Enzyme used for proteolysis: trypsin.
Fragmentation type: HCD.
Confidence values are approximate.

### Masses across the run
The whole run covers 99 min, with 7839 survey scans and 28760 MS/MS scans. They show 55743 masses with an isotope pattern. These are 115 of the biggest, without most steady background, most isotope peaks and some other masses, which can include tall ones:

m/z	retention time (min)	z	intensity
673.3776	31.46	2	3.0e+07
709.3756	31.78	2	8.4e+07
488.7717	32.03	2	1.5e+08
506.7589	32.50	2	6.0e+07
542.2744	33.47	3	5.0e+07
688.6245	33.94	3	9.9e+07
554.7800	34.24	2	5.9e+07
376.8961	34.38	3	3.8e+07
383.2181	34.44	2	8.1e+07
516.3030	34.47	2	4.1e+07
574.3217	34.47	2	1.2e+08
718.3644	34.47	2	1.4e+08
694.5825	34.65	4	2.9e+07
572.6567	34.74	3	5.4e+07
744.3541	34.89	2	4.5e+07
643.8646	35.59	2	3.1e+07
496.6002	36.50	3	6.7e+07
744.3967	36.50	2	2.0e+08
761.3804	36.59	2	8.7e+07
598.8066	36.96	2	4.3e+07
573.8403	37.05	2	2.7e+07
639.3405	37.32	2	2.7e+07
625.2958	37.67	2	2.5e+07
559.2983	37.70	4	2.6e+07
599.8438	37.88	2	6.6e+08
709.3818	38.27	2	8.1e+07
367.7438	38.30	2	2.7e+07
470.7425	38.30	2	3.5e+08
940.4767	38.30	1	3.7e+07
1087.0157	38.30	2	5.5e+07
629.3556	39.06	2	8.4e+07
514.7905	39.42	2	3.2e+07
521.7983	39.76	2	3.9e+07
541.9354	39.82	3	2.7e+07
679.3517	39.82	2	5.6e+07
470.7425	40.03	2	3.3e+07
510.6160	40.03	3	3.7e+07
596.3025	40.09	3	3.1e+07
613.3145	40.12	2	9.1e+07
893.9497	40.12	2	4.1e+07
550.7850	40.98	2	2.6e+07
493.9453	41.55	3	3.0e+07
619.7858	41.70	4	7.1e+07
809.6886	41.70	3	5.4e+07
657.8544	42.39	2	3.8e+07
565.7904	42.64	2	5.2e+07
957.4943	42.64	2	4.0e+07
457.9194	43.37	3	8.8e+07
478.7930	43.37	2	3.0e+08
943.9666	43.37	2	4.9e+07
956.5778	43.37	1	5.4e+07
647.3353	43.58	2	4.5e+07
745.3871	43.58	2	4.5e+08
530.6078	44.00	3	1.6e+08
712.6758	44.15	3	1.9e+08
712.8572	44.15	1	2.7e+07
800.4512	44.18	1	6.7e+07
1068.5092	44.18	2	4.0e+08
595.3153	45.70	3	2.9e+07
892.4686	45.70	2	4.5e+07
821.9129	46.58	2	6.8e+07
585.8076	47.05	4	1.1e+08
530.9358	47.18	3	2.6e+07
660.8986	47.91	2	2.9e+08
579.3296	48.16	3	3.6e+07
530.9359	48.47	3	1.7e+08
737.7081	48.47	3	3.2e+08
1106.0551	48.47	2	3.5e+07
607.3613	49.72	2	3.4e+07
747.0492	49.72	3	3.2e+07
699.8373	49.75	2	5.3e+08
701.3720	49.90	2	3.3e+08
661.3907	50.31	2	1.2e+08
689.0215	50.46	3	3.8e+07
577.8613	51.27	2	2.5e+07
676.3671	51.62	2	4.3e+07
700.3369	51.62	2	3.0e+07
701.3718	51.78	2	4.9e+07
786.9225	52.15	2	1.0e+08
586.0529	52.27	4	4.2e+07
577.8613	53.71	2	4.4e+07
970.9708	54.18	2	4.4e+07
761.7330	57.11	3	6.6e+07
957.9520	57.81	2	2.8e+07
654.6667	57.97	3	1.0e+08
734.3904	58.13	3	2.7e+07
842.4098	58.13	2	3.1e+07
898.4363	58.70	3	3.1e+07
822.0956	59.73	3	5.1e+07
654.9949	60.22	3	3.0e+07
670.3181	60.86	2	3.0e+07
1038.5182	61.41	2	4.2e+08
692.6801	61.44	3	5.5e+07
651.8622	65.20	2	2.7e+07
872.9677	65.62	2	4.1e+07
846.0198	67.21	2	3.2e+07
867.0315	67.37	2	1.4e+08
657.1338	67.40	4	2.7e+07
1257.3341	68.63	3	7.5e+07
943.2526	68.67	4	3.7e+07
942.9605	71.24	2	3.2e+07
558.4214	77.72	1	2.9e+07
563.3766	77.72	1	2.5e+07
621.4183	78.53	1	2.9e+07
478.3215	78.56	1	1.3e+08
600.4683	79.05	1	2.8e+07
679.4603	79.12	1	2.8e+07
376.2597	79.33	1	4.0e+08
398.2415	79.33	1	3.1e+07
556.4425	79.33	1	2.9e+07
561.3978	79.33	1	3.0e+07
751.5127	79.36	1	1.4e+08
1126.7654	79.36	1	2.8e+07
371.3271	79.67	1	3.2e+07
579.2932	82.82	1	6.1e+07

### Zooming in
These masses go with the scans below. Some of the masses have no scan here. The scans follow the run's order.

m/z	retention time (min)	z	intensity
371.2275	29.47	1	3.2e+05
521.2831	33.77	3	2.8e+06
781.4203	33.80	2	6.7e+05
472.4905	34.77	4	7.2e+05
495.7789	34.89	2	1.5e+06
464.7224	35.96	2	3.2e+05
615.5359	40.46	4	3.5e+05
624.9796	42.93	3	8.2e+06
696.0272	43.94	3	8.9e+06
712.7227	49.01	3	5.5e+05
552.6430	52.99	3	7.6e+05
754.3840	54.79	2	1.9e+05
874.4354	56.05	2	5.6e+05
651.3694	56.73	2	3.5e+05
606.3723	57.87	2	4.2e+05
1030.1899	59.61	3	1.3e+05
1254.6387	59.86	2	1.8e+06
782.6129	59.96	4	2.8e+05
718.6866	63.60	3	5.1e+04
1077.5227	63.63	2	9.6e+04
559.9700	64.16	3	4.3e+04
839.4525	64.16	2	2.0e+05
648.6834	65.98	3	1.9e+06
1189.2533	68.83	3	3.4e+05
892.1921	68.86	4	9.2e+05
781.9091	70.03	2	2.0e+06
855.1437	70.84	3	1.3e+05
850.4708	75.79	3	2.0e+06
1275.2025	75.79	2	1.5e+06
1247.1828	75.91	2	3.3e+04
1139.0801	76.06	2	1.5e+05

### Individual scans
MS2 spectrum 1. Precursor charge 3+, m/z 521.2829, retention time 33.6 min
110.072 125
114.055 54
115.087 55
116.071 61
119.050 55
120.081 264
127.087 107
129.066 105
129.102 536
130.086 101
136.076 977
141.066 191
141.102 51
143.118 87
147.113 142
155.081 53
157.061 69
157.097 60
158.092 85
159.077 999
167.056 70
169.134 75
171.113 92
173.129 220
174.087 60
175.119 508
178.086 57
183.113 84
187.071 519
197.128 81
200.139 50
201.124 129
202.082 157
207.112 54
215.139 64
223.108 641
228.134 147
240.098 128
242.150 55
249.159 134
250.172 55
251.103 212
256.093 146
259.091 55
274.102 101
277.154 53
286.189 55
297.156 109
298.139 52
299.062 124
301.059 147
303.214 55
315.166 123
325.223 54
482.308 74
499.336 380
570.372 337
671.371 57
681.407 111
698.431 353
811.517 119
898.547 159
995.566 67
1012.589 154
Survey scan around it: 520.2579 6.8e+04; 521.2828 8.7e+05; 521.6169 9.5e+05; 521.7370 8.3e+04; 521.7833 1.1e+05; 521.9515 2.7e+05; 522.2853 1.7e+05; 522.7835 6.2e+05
Annotated peaks: 175.119 y1 +R; 303.214 y2 +K; 499.336 y4 +PV; 250.172 y4++; 570.372 y5 +A; 698.431 y6 +Q; 811.517 y7 +L; 898.547 y8 +S; 1012.589 y9 +N; 187.071 b2 +DA; 274.102 b3 +S; 158.092 y1-NH3; 286.189 y2-NH3; 482.308 y4-NH3; 681.407 y6-NH3; 995.566 y9-NH3; 256.093 b3-H2O; 159.077 a2; 169.134 internal PV-CO; 173.129 internal SL-CO; 174.087 internal NS-CO; 183.113 internal SL-H2O; 197.128 internal PV; 200.139 internal LN-CO; 201.124 internal SL; 202.082 internal NS; 223.108 internal SY-CO; 228.134 internal LN; 242.150 internal LQ; 249.159 internal YL-CO; 251.103 internal SY; 277.154 internal YL; 297.156 internal QAP; 315.166 internal LNS; 325.223 internal PVK; 136.076 immonium Y
Proposed peptide: DASYLNSLQAPVKR - 99%

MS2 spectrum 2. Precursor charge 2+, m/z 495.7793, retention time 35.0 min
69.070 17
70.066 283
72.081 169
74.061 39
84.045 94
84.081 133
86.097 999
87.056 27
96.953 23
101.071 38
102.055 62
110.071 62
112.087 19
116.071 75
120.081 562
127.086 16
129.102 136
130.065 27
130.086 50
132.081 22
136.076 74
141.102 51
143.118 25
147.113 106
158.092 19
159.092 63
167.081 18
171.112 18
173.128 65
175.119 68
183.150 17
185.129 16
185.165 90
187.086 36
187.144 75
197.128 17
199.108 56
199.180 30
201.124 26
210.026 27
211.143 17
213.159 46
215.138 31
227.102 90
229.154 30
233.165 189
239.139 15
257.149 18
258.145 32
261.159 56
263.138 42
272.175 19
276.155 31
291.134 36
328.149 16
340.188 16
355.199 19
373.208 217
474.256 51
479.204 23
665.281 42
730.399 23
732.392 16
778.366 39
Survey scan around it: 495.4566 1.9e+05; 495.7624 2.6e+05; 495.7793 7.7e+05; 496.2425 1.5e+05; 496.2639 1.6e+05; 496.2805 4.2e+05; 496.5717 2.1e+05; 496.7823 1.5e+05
Annotated peaks: 147.113 y1 +K; 276.155 y2 +E; 373.208 y3 +P; 474.256 y4 +T; 730.399 y6 +E(+14.02)I; 261.159 b2 +LF; 129.102 y1-H2O; 130.086 y1-NH3; 258.145 y2-H2O; 355.199 y3-H2O; 233.165 a2; 171.112 internal TP-CO; 187.144 internal IT-CO; 197.128 internal IT-H2O; 199.108 internal TP; 215.138 internal IT; 227.102 internal PE; 229.154 internal E(+14.02)I-CO; 239.139 internal E(+14.02)I-H2O; 257.149 internal E(+14.02)I; 263.138 internal FE(+14.02)-CO; 291.134 internal FE(+14.02); 328.149 internal TPE; 70.066 immonium P; 74.061 immonium T; 84.045 immonium E-H2O; 84.081 immonium K-NH3; 86.097 immonium L/I; 102.055 immonium E; 120.081 immonium F
Proposed peptide: LFE(+14.02)ITPEK - 90%

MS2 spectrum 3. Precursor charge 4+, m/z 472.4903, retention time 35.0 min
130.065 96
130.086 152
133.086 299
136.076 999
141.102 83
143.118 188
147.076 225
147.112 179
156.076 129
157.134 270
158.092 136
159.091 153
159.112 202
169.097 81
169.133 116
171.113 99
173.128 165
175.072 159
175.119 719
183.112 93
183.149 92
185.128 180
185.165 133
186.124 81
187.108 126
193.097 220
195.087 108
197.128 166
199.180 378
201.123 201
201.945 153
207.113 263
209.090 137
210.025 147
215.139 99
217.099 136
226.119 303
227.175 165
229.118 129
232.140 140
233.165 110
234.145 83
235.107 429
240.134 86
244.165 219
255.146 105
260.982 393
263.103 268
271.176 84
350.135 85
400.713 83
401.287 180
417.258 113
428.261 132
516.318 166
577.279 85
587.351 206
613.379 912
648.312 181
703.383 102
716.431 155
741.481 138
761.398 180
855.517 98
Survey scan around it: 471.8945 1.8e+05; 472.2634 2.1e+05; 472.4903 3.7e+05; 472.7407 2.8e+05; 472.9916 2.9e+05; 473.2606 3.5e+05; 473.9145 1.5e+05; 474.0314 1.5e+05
Annotated peaks: 175.119 y1 +R; 232.140 y2 +G; 417.258 y3 +K(+57.02); 613.379 y5 +PV; 741.481 y6 +K; 855.517 y7 +N; 428.261 y7++; 175.072 b2 +SS; 158.092 y1-NH3; 147.076 a2; 350.135 internal SFD; 136.076 immonium Y
Proposed peptide: SSFDFIDGYNKPVK(+57.02)GR - 90%

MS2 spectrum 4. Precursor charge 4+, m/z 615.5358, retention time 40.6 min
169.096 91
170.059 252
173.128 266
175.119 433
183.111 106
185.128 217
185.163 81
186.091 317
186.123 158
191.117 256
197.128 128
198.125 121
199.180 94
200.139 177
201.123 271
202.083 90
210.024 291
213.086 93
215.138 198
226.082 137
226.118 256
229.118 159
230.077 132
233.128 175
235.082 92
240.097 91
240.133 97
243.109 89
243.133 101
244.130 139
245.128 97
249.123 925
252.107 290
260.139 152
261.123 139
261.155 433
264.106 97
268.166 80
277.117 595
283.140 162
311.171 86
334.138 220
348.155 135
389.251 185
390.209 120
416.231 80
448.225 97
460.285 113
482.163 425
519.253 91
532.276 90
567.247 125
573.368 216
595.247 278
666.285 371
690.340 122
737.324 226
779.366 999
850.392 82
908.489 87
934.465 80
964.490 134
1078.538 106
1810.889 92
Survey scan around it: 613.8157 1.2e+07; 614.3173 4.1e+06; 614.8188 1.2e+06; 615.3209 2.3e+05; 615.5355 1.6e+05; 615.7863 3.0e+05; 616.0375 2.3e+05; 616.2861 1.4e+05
Annotated peaks: 175.119 y1 +R; 390.209 y3 +QS; 519.253 y4 +E; 779.366 y6 +PY; 964.490 y8 +GK; 1078.538 y9 +N; 252.107 b2 +HN; 482.163 b4 +DD; 595.247 b5 +I; 666.285 b6 +A; 737.324 b7 +A; 850.392 b8 +L; 245.128 y2-NH3; 235.082 b2-NH3
Proposed peptide: HNDDIAALETWDNGKPYEQSR - 99%

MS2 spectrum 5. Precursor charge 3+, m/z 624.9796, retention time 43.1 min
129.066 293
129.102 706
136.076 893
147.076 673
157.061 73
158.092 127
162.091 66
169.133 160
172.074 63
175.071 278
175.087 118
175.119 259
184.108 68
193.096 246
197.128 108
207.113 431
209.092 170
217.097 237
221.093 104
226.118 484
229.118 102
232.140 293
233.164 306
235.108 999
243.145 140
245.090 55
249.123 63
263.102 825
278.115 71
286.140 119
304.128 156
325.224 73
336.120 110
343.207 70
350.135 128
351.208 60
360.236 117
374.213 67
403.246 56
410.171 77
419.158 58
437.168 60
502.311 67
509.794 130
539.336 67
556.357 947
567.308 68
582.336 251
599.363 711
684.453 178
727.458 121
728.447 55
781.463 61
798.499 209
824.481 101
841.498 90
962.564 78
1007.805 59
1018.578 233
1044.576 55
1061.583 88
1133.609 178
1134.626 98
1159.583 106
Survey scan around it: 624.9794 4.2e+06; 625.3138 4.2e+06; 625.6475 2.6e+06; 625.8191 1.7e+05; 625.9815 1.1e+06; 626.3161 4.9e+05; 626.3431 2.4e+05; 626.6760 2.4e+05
Annotated peaks: no ion series assigned
Proposed peptide: unidentified

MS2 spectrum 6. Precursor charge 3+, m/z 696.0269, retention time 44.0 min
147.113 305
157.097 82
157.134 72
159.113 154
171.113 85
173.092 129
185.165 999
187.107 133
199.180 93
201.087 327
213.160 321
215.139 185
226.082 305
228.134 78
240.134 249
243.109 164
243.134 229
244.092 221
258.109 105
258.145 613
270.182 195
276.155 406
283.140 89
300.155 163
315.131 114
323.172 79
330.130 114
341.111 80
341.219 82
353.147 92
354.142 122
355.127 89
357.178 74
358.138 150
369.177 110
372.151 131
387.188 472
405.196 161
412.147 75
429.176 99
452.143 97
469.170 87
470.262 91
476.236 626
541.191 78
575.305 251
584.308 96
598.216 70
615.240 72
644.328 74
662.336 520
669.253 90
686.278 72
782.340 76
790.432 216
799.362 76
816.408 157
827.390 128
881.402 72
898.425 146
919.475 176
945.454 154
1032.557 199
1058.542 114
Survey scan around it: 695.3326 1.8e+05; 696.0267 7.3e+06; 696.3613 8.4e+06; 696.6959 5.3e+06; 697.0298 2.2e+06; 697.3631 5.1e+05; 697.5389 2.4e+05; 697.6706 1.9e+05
Annotated peaks: no ion series assigned
Proposed peptide: no reliable match

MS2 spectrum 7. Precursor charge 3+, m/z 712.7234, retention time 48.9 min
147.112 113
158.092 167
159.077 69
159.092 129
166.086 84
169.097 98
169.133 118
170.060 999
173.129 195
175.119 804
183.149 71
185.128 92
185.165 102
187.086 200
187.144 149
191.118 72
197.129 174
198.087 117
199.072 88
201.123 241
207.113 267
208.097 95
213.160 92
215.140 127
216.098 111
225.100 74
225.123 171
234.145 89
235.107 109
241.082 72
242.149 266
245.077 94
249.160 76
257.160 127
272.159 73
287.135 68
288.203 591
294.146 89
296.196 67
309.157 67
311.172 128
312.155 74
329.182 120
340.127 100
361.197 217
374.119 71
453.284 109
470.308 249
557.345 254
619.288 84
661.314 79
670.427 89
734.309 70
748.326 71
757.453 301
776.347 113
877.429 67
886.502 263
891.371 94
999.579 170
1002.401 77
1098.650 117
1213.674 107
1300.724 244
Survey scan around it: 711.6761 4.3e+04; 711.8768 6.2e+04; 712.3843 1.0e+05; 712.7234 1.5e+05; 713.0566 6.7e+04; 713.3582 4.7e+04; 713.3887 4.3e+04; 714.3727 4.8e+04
Annotated peaks: 175.119 y1 +R; 470.308 y4 +PVV; 557.345 y5 +S; 670.427 y6 +L; 757.453 y7 +S; 886.502 y8 +E; 999.579 y9 +L; 1098.650 y10 +V; 1213.674 y11 +D; 1300.724 y12 +S; 242.149 b2 +IQ; 329.182 b3 +S; 158.092 y1-NH3; 257.160 y2-NH3; 453.284 y4-NH3; 225.123 b2-NH3; 311.172 b3-H2O; 312.155 b3-NH3; 272.159 internal SLA; 296.196 internal PVV; 340.127 internal HSD
Proposed peptide: IQSLAGQHSDVLESLSPVVR at M+1 - 99%

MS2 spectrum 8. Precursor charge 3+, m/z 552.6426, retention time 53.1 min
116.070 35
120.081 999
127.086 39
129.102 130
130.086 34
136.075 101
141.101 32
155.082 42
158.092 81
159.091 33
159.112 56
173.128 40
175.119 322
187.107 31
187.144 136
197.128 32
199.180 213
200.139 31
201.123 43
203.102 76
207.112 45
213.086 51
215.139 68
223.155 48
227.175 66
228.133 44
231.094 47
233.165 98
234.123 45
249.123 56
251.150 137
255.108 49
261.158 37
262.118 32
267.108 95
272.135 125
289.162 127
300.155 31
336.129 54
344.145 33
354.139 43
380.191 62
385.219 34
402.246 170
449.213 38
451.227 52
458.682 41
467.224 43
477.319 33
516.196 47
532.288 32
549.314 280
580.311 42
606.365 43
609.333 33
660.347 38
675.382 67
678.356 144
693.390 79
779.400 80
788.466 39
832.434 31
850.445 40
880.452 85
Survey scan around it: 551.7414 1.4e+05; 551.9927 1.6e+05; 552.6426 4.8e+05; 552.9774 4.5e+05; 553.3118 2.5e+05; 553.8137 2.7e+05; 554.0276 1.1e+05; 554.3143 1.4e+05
Annotated peaks: 175.119 y1 +R; 289.162 y2 +N; 402.246 y3 +L; 549.314 y4 +F; 678.356 y5 +E; 779.400 y6 +T; 850.445 y7 +A; 227.175 b2 +LI; 477.319 b4 +LH; 606.365 b5 +E; 693.390 b6 +S; 158.092 y1-NH3; 272.135 y2-NH3; 385.219 y3-NH3; 532.288 y4-NH3; 660.347 y5-H2O; 832.434 y7-H2O; 675.382 b6-H2O; 788.466 b7-H2O; 199.180 a2; 173.128 internal SI-CO; 200.139 internal LN-CO; 201.123 internal SI; 223.155 internal LH-CO; 228.133 internal LN; 233.165 internal FL-CO; 251.150 internal LH; 261.158 internal FL; 267.108 internal HE; 336.129 internal HES-H2O; 354.139 internal HES; 380.191 internal LHE; 467.224 internal LHES; 120.081 immonium F
Proposed peptide: LILHESIATEFLNR - 99%

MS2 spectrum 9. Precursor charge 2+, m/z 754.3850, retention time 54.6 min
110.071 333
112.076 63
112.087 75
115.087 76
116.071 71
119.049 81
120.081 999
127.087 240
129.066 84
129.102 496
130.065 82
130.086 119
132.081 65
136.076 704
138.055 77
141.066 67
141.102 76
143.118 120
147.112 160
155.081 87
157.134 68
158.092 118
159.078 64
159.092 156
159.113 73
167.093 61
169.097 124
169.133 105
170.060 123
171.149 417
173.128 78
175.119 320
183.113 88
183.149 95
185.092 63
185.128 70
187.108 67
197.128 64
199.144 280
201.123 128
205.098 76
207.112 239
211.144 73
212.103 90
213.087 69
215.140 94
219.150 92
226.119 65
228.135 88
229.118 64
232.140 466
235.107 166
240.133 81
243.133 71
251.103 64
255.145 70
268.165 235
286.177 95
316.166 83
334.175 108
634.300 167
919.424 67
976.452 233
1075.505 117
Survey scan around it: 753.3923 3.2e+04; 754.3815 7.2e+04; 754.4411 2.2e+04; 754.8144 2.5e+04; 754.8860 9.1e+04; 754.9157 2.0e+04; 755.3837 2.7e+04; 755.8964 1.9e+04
Annotated peaks: no ion series assigned
Proposed peptide: no peptide assigned

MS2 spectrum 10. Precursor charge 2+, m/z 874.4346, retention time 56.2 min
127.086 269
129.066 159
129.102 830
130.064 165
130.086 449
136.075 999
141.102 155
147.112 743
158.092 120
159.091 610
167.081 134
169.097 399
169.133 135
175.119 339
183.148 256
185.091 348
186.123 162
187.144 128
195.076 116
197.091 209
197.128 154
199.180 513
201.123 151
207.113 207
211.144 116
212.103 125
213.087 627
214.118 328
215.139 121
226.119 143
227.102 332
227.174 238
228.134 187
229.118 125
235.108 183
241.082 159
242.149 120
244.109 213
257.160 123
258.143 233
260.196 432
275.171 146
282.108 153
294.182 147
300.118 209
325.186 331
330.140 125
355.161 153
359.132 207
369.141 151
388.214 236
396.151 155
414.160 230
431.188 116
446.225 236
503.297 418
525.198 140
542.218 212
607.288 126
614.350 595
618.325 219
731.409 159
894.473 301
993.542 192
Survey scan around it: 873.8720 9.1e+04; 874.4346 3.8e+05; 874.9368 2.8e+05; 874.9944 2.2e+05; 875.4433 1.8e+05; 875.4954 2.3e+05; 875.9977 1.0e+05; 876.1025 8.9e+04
Annotated peaks: 147.112 y1 +K; 260.196 y2 +L; 503.297 y4 +GW; 618.325 y5 +D; 731.409 y6 +L; 894.473 y7 +Y; 993.542 y8 +V; 214.118 b2 +VN; 129.102 y1-H2O; 130.086 y1-NH3; 197.091 b2-NH3; 186.123 a2; 282.108 internal PDS-H2O; 300.118 internal PDS; 330.140 internal SNQ; 359.132 internal DGW; 414.160 internal NPDS; 542.218 internal PDSNQ; 136.075 immonium Y; 159.091 immonium W
Proposed peptide: VNPDSNQVYLDGWLK - 99%

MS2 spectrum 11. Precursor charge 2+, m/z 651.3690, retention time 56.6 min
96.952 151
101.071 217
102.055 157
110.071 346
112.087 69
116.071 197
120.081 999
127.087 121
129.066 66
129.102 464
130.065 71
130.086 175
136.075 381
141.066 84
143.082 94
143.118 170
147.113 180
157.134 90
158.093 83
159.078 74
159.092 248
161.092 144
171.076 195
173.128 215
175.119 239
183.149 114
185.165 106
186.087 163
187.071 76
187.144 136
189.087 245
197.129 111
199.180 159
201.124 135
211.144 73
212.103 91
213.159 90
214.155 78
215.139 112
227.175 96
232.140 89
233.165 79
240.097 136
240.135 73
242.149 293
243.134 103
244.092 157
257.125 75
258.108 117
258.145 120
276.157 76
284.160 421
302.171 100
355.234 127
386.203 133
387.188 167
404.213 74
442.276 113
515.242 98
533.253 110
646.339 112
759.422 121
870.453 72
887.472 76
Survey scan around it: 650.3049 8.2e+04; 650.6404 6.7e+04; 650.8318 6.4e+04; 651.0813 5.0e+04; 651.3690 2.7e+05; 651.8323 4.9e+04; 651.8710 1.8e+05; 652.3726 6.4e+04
Annotated peaks: 147.113 y1 +K; 276.157 y2 +E; 404.213 y3 +Q; 533.253 y4 +E; 646.339 y5 +L; 759.422 y6 +I; 887.472 y7 +Q; 189.087 b2 +ST; 302.171 b3 +I; 129.102 y1-H2O; 130.086 y1-NH3; 258.145 y2-H2O; 386.203 y3-H2O; 387.188 y3-NH3; 515.242 y4-H2O; 870.453 y7-NH3; 171.076 b2-H2O; 284.160 b3-H2O; 161.092 a2; 355.234 internal IIQ; 101.071 immonium Q; 102.055 immonium E
Proposed peptide: STIIQILEQEK - 99%

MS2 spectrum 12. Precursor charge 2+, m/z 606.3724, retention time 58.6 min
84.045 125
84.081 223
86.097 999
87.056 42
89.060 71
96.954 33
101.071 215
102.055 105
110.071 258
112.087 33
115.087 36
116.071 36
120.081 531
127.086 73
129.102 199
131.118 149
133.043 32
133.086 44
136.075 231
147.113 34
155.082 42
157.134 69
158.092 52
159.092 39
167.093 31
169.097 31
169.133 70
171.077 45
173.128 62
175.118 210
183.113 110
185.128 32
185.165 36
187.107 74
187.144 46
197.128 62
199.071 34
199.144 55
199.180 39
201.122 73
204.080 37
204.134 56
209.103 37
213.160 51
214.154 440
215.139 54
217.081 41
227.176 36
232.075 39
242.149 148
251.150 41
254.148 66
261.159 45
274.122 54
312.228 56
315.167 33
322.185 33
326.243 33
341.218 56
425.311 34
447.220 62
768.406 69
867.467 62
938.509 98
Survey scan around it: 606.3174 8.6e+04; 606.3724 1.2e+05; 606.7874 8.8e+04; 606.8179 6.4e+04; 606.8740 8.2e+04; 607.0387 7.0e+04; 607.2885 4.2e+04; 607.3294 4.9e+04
Annotated peaks: 147.113 y1 +K; 204.134 y2 +G; 447.220 y4 +NE; 242.149 b2 +(+57.02)-AI; 341.218 b3 +V; 129.102 y1-H2O; 187.107 y2-NH3; 315.167 y3-H2O; 101.071 a1; 214.154 a2; 312.228 internal IVV; 326.243 internal VLL; 425.311 internal IVVL; 84.045 immonium E-H2O; 84.081 immonium K-NH3; 86.097 immonium L/I; 87.056 immonium N; 102.055 immonium E
Proposed peptide: (+57.02)-AIVVLLVNEGK - 45% or anything else - 55%

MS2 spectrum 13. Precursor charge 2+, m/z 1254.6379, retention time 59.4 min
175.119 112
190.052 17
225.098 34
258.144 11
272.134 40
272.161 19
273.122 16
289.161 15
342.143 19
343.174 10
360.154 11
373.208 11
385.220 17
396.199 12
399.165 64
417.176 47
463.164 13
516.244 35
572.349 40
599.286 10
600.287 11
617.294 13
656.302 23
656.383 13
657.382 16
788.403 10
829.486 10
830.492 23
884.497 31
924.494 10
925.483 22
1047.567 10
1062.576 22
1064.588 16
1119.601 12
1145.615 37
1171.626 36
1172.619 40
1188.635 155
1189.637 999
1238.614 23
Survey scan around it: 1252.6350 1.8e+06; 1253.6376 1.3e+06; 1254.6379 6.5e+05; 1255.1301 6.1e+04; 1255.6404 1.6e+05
Annotated peaks: no ion series assigned
Proposed peptide: not identified

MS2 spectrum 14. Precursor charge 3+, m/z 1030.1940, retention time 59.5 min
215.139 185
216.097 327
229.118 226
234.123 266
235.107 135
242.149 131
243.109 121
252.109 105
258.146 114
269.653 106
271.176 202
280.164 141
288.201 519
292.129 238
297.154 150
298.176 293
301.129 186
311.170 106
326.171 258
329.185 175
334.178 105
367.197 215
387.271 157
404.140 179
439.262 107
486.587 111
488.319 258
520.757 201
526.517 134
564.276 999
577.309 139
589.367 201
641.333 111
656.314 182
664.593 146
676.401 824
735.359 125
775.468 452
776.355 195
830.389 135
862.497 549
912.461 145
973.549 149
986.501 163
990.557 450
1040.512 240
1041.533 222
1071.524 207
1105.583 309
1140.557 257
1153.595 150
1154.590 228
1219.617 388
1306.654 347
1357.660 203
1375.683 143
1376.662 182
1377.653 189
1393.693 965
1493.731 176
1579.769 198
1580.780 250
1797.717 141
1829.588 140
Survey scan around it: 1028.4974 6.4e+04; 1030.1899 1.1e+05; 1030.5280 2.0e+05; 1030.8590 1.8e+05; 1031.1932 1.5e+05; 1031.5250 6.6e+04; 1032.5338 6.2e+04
Annotated peaks: 288.201 y2 +LR; 387.271 y3 +V; 488.319 y4 +T; 589.367 y5 +T; 676.401 y6 +S; 775.468 y7 +V; 862.497 y8 +S; 990.557 y9 +Q; 1105.583 y10 +D; 1219.617 y11 +N; 1306.654 y12 +S; 1393.693 y13 +S; 1579.769 y15 +SV; 229.118 b2 +DI; 326.171 b3 +P; 439.262 b4 +L; 1140.557 b10; 271.176 y2-NH3; 1375.683 y13-H2O; 1376.662 y13-NH3; 298.176 a3; 216.097 internal QS; 242.149 internal LQ; 243.109 internal NGA; 252.109 internal HN; 301.129 internal YH; 404.140 internal SSND; 1580.780 y15 isotope
Proposed peptide: DIPLSSIYHNGALQSVSSNDQSVSTTVLR - 99%

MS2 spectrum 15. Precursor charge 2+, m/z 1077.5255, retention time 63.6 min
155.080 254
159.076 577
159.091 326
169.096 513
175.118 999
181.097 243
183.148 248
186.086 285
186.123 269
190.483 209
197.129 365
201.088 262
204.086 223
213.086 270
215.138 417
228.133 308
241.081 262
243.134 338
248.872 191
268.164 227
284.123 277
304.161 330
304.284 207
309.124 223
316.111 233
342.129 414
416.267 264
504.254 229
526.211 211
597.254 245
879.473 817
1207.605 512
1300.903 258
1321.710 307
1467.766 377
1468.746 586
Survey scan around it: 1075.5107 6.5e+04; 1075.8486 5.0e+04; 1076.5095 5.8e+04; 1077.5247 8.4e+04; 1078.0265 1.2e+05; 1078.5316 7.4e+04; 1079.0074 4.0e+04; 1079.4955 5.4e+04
Annotated peaks: 175.118 y1 +R; 416.267 y3 +LQ; 879.473 y7; 1207.605 y10 +VND; 1467.766 y12 +FL; 159.076 b2 +SA
Proposed peptide: SAEDANVFLVNDFQSTLQR - 90%

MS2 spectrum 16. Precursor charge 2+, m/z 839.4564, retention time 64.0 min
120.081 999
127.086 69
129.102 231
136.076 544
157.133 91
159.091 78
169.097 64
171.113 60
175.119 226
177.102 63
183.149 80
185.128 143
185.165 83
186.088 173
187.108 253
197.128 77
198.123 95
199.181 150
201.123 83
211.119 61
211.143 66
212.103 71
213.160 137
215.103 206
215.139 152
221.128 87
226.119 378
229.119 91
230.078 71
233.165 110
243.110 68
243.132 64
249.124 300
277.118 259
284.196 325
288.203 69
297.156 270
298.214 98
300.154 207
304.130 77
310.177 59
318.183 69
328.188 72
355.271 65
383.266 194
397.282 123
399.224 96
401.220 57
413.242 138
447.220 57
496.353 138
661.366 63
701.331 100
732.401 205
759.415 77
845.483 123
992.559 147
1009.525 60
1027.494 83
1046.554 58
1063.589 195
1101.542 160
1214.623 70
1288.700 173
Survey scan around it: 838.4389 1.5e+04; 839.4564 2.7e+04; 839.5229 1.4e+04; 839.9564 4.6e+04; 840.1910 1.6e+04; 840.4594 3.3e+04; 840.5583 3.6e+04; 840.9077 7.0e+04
Annotated peaks: 175.119 y1 +R; 661.366 y6; 732.401 y7 +A; 845.483 y8 +I; 992.559 y9 +F; 1063.589 y10 +A; 1288.700 y12 +PQ; 277.118 b2 +FE; 1046.554 y10-NH3; 249.124 a2; 297.156 internal PQA; 120.081 immonium F
Proposed peptide: FELPQAFIATAQSVR - 90%

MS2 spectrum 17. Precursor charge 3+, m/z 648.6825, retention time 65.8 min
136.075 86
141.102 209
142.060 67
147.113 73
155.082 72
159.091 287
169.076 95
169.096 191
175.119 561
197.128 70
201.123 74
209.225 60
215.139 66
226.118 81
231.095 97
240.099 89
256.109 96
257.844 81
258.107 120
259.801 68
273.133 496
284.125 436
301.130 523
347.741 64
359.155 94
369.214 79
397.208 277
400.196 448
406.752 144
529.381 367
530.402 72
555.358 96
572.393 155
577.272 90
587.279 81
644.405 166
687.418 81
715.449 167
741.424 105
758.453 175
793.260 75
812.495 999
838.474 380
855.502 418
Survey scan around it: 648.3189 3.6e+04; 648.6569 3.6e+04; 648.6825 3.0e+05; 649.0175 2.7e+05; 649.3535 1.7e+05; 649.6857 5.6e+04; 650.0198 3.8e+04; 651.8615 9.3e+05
Annotated peaks: 175.119 y1 +R; 572.393 y4 +LIK(+43.01); 687.418 y5 +D; 758.453 y6 +A; 855.502 y7 +P; 301.130 b2 +NW; 400.196 b3 +V; 555.358 y4-NH3; 741.424 y6-NH3; 838.474 y7-NH3; 273.133 a2; 141.102 internal PA-CO; 169.096 internal PA; 240.099 internal EQ-H2O; 258.107 internal EQ; 284.125 internal PAD; 359.155 internal TEQ; 397.208 internal LPAD; 159.091 immonium W
Proposed peptide: NWVFTEQALPADLIK(+43.01)R - 30% or anything else - 70%

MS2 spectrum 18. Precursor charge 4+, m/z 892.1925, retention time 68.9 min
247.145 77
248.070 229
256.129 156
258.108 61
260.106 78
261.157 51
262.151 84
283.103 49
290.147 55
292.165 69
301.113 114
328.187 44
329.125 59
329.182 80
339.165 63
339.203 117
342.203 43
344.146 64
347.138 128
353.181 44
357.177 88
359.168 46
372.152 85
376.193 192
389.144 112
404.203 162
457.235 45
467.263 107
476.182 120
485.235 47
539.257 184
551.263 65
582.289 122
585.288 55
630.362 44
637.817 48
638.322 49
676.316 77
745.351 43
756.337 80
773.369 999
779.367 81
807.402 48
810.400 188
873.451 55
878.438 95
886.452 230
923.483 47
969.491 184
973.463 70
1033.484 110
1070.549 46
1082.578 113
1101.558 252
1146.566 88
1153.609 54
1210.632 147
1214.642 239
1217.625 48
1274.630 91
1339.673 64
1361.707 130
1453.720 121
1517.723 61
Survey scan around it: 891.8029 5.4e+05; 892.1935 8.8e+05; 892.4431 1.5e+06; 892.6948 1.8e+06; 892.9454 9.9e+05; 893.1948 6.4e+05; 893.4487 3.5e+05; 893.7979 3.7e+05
Annotated peaks: 262.151 y2 +SR; 376.193 y3 +N; 539.257 y4 +Y; 676.316 y5 +H; 773.369 y6 +P; 886.452 y7 +L; 1033.484 y8 +M(+15.99); 1146.566 y9 +L; 1274.630 y11 +GA; 637.817 y11++; 1517.723 y13 +NE; 292.165 b2 +KY; 630.362 b5 +PQL; 873.451 b7 +QD; 1101.558 b9 +LD; 1214.642 b10 +L; 1361.707 b11 +F; 359.168 y3-NH3; 756.337 y6-NH3; 969.491 y8-CH4SO; 1082.578 y9-CH4SO; 1153.609 y10-CH4SO; 1210.632 y11-CH4SO; 1339.673 y12-CH4SO; 1453.720 y13-CH4SO; 247.145 internal FV; 248.070 internal SC(+57.02); 258.108 internal EGA; 260.106 internal C(+57.02)V; 261.157 internal LF; 283.103 internal NEG-H2O; 301.113 internal NEG; 329.125 internal VSC(+57.02)-H2O; 339.203 internal PQL; 342.203 internal LDL; 344.146 internal DLD; 347.138 internal VSC(+57.02); 357.177 internal LQD; 372.152 internal NEGA; 467.263 internal PQLQ; 476.182 internal SC(+57.02)VE; 485.235 internal QLQD; 582.289 internal PQLQD; 638.322 y11++ isotope
Proposed peptide: KYPQLQDLDLFVSC(+57.02)VEINEGALM(+15.99)LPHYNSR - 99%

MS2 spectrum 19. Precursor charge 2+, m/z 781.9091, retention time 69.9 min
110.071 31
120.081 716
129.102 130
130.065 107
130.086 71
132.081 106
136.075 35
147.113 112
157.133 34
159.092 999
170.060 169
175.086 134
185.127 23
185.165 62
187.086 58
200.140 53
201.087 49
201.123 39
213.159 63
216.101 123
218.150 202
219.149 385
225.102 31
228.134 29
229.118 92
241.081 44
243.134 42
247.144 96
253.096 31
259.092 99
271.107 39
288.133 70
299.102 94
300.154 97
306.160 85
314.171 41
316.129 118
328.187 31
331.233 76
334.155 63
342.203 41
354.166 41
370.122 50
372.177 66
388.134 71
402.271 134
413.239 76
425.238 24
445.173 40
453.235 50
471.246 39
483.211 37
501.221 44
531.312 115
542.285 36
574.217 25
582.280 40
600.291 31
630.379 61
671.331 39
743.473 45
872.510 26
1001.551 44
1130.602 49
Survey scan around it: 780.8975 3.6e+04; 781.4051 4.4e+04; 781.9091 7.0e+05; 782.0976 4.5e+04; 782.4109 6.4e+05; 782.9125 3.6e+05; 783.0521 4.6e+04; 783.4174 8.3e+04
Annotated peaks: 147.113 y1 +K; 218.150 y2 +A; 331.233 y3 +I; 402.271 y4 +A; 531.312 y5 +E; 630.379 y6 +V; 743.473 y7 +L; 872.510 y8 +E; 1001.551 y9 +E; 1130.602 y10 +E; 247.144 b2 +VF; 129.102 y1-H2O; 130.086 y1-NH3; 200.140 y2-H2O; 201.123 y2-NH3; 219.149 a2; 157.133 internal AI-CO; 185.127 internal AI; 185.165 internal LV-CO; 201.087 internal EA; 213.159 internal LV; 229.118 internal VE; 241.081 internal EE-H2O; 243.134 internal EL; 259.092 internal EE; 288.133 internal WE-CO; 300.154 internal VEA; 306.160 internal FW-CO; 314.171 internal EAI; 316.129 internal WE; 334.155 internal FW; 342.203 internal ELV; 354.166 internal EEL-H2O; 370.122 internal EEE-H2O; 372.177 internal EEL; 388.134 internal EEE; 413.239 internal LVEA; 445.173 internal WEE; 471.246 internal EELV; 501.221 internal EEEL; 574.217 internal WEEE; 120.081 immonium F; 159.092 immonium W
Proposed peptide: VFWEEELVEAIAK - 99%

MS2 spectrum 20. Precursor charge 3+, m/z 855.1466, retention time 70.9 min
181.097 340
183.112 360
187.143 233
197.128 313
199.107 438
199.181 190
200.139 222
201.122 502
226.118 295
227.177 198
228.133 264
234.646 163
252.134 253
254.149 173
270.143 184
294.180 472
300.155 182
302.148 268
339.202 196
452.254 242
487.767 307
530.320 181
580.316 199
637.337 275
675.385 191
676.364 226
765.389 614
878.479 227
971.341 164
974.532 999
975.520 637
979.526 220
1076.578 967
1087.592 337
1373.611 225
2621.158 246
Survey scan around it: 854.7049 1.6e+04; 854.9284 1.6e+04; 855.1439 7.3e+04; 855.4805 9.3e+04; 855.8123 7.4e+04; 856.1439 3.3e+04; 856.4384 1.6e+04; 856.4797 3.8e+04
Annotated peaks: 294.180 y2 +FK; 183.112 y3++ +A; 452.254 y4 +S; 580.316 y5 +Q; 637.337 y6 +G; 765.389 y8 +GA; 878.479 y9 +L; 979.526 y10 +T; 1076.578 y11 +P; 228.133 b2 +(+57.02)-LG; 675.385 b6; 974.532 b9 +LEG; 487.767 b9++; 339.202 b3-NH3; 200.139 a2; 181.097 internal PT-H2O; 199.107 internal PT; 199.181 internal II-CO; 201.122 internal IS; 227.177 internal II; 300.155 internal LEG
Proposed peptide: (+57.02)-LGKATFLEGIISSLPTLGAGQSAFK - 50% or LGK(+57.02)ATFLEGIISSLPTLGAGQSAFK - 20% or anything else - 30%

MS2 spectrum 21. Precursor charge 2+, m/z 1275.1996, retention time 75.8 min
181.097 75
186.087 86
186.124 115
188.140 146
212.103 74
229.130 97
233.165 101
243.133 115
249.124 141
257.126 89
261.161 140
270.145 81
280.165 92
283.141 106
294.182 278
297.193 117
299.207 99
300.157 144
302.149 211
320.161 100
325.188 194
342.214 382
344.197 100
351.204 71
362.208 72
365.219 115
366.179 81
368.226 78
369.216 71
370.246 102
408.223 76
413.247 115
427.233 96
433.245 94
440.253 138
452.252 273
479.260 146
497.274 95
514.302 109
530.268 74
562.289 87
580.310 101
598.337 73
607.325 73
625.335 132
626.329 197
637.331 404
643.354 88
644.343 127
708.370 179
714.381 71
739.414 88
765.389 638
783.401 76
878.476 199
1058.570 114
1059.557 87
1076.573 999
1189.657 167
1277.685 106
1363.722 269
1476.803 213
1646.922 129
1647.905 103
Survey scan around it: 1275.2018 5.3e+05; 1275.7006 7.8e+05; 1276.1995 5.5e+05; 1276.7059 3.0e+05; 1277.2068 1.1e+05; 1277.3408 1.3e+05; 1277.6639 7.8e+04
Annotated peaks: 294.182 y2 +FK; 365.219 y3 +A; 452.252 y4 +S; 580.310 y5 +Q; 637.331 y6 +G; 708.370 y7 +A; 765.389 y8 +G; 878.476 y9 +L; 1076.573 y11 +PT; 1189.657 y12 +L; 1363.722 y14 +SS; 1476.803 y15 +I; 1646.922 y17 +GI; 342.214 b3 +LGK(+43.01); 413.247 b4 +A; 514.302 b5 +T; 1058.570 y11-H2O; 1059.557 y11-NH3; 325.188 b3-NH3; 497.274 b5-NH3; 643.354 b6-H2O; 644.343 b6-NH3; 186.087 internal GQ; 229.130 internal GK(+43.01); 233.165 internal FL-CO; 243.133 internal LE; 249.124 internal TF; 257.126 internal AGQ; 261.161 internal FL; 300.157 internal LEG; 302.149 internal ATF-H2O; 320.161 internal ATF; 344.197 internal TFL-H2O; 362.208 internal TFL; 369.216 internal PTLG; 433.245 internal ATFL; 440.253 internal PTLGA
Proposed peptide: LGK(+43.01)ATFLEGIISSLPTLGAGQSAFK - 90%

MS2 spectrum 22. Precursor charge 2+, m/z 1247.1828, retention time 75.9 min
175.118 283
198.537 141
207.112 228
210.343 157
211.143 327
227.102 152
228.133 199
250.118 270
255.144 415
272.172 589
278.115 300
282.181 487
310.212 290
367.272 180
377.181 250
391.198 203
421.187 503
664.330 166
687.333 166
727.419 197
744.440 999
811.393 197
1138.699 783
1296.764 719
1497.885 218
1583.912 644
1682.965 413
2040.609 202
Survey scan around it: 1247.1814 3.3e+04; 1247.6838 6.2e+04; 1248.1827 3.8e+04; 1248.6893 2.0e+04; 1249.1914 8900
Annotated peaks: 175.118 y1 +R; 272.172 y2 +P; 744.440 y6; 1138.699 y10; 1296.764 y12 +SA; 1583.912 y15 +SSL; 1682.965 y16 +V; 421.187 b3 +SFW; 255.144 y2-NH3; 727.419 y6-NH3; 207.112 a2; 211.143 internal PL; 228.133 internal IN; 250.118 internal NY-CO; 278.115 internal NY; 282.181 internal APL; 310.212 internal PLV; 377.181 internal NYV; 391.198 internal INY
Proposed peptide: SFWINYVSSLSAPLAIPLVYPR - 45% or SFWINYVSSISAPLAIPLVYPR - 45%

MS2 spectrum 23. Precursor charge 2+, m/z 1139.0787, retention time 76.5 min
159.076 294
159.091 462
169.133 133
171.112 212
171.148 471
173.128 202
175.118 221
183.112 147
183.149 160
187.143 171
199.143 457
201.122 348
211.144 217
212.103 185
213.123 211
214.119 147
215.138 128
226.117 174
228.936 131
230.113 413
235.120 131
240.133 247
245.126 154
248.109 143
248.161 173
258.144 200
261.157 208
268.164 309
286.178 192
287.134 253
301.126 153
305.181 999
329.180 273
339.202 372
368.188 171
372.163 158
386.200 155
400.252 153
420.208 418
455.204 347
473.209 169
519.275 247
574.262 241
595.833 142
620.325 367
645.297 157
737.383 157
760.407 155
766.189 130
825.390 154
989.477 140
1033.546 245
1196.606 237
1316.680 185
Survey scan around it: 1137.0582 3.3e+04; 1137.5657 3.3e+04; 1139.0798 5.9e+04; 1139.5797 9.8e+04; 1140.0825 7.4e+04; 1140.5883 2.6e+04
Annotated peaks: 248.161 y2 +TK; 305.181 y3 +G; 420.208 y4 +D; 519.275 y5 +V; 620.325 y6 +T; 1033.546 y10; 1196.606 y11 +Y; 171.112 b2 +VA; 258.144 b3 +S; 240.133 b3-H2O; 339.202 b4-H2O; 329.180 internal ASVA; 372.163 internal HYA; 473.209 internal ATHY; 159.091 immonium W
Proposed peptide: VASVAGWTATHYATQLTVDGTK - 70% or VVSAAGWTATHYATQLTVDGTK - 20%

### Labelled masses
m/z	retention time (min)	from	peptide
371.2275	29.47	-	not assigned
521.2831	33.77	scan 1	DASYLNSLQAPVKR
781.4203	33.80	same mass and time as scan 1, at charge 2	DASYLNSLQAPVKR
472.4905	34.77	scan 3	SSFDFIDGYNKPVK(+57.02)GR
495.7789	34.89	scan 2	LFE(+14.02)ITPEK
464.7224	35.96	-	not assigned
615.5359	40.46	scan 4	HNDDIAALETWDNGKPYEQSR
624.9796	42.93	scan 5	not assigned
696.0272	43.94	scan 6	not assigned
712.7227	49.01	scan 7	IQSLAGQHSDVLESLSPVVR at M+1
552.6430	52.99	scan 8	LILHESIATEFLNR
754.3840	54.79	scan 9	not assigned
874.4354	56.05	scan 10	VNPDSNQVYLDGWLK
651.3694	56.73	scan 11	STIIQILEQEK
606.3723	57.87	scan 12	(+57.02)-AIVVLLVNEGK (only a guess)
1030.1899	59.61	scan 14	DIPLSSIYHNGALQSVSSNDQSVSTTVLR
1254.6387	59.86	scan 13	not assigned
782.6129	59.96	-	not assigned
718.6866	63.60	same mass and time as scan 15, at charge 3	SAEDANVFLVNDFQSTLQR
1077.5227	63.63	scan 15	SAEDANVFLVNDFQSTLQR
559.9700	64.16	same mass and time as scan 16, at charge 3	FELPQAFIATAQSVR
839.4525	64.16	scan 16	FELPQAFIATAQSVR
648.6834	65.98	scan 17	NWVFTEQALPADLIK(+43.01)R (only a guess)
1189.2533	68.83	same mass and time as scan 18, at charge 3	KYPQLQDLDLFVSC(+57.02)VEINEGALM(+15.99)LPHYNSR
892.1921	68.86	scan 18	KYPQLQDLDLFVSC(+57.02)VEINEGALM(+15.99)LPHYNSR
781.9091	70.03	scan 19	VFWEEELVEAIAK
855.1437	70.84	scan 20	(+57.02)-LGKATFLEGIISSLPTLGAGQSAFK (only a guess)
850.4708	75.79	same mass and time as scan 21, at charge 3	LGK(+43.01)ATFLEGIISSLPTLGAGQSAFK
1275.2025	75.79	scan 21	LGK(+43.01)ATFLEGIISSLPTLGAGQSAFK
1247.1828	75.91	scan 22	SFWINYVSSLSAPLAIPLVYPR (I or L uncertain)
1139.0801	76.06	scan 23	VASVAGWTATHYATQLTVDGTK (uncertain)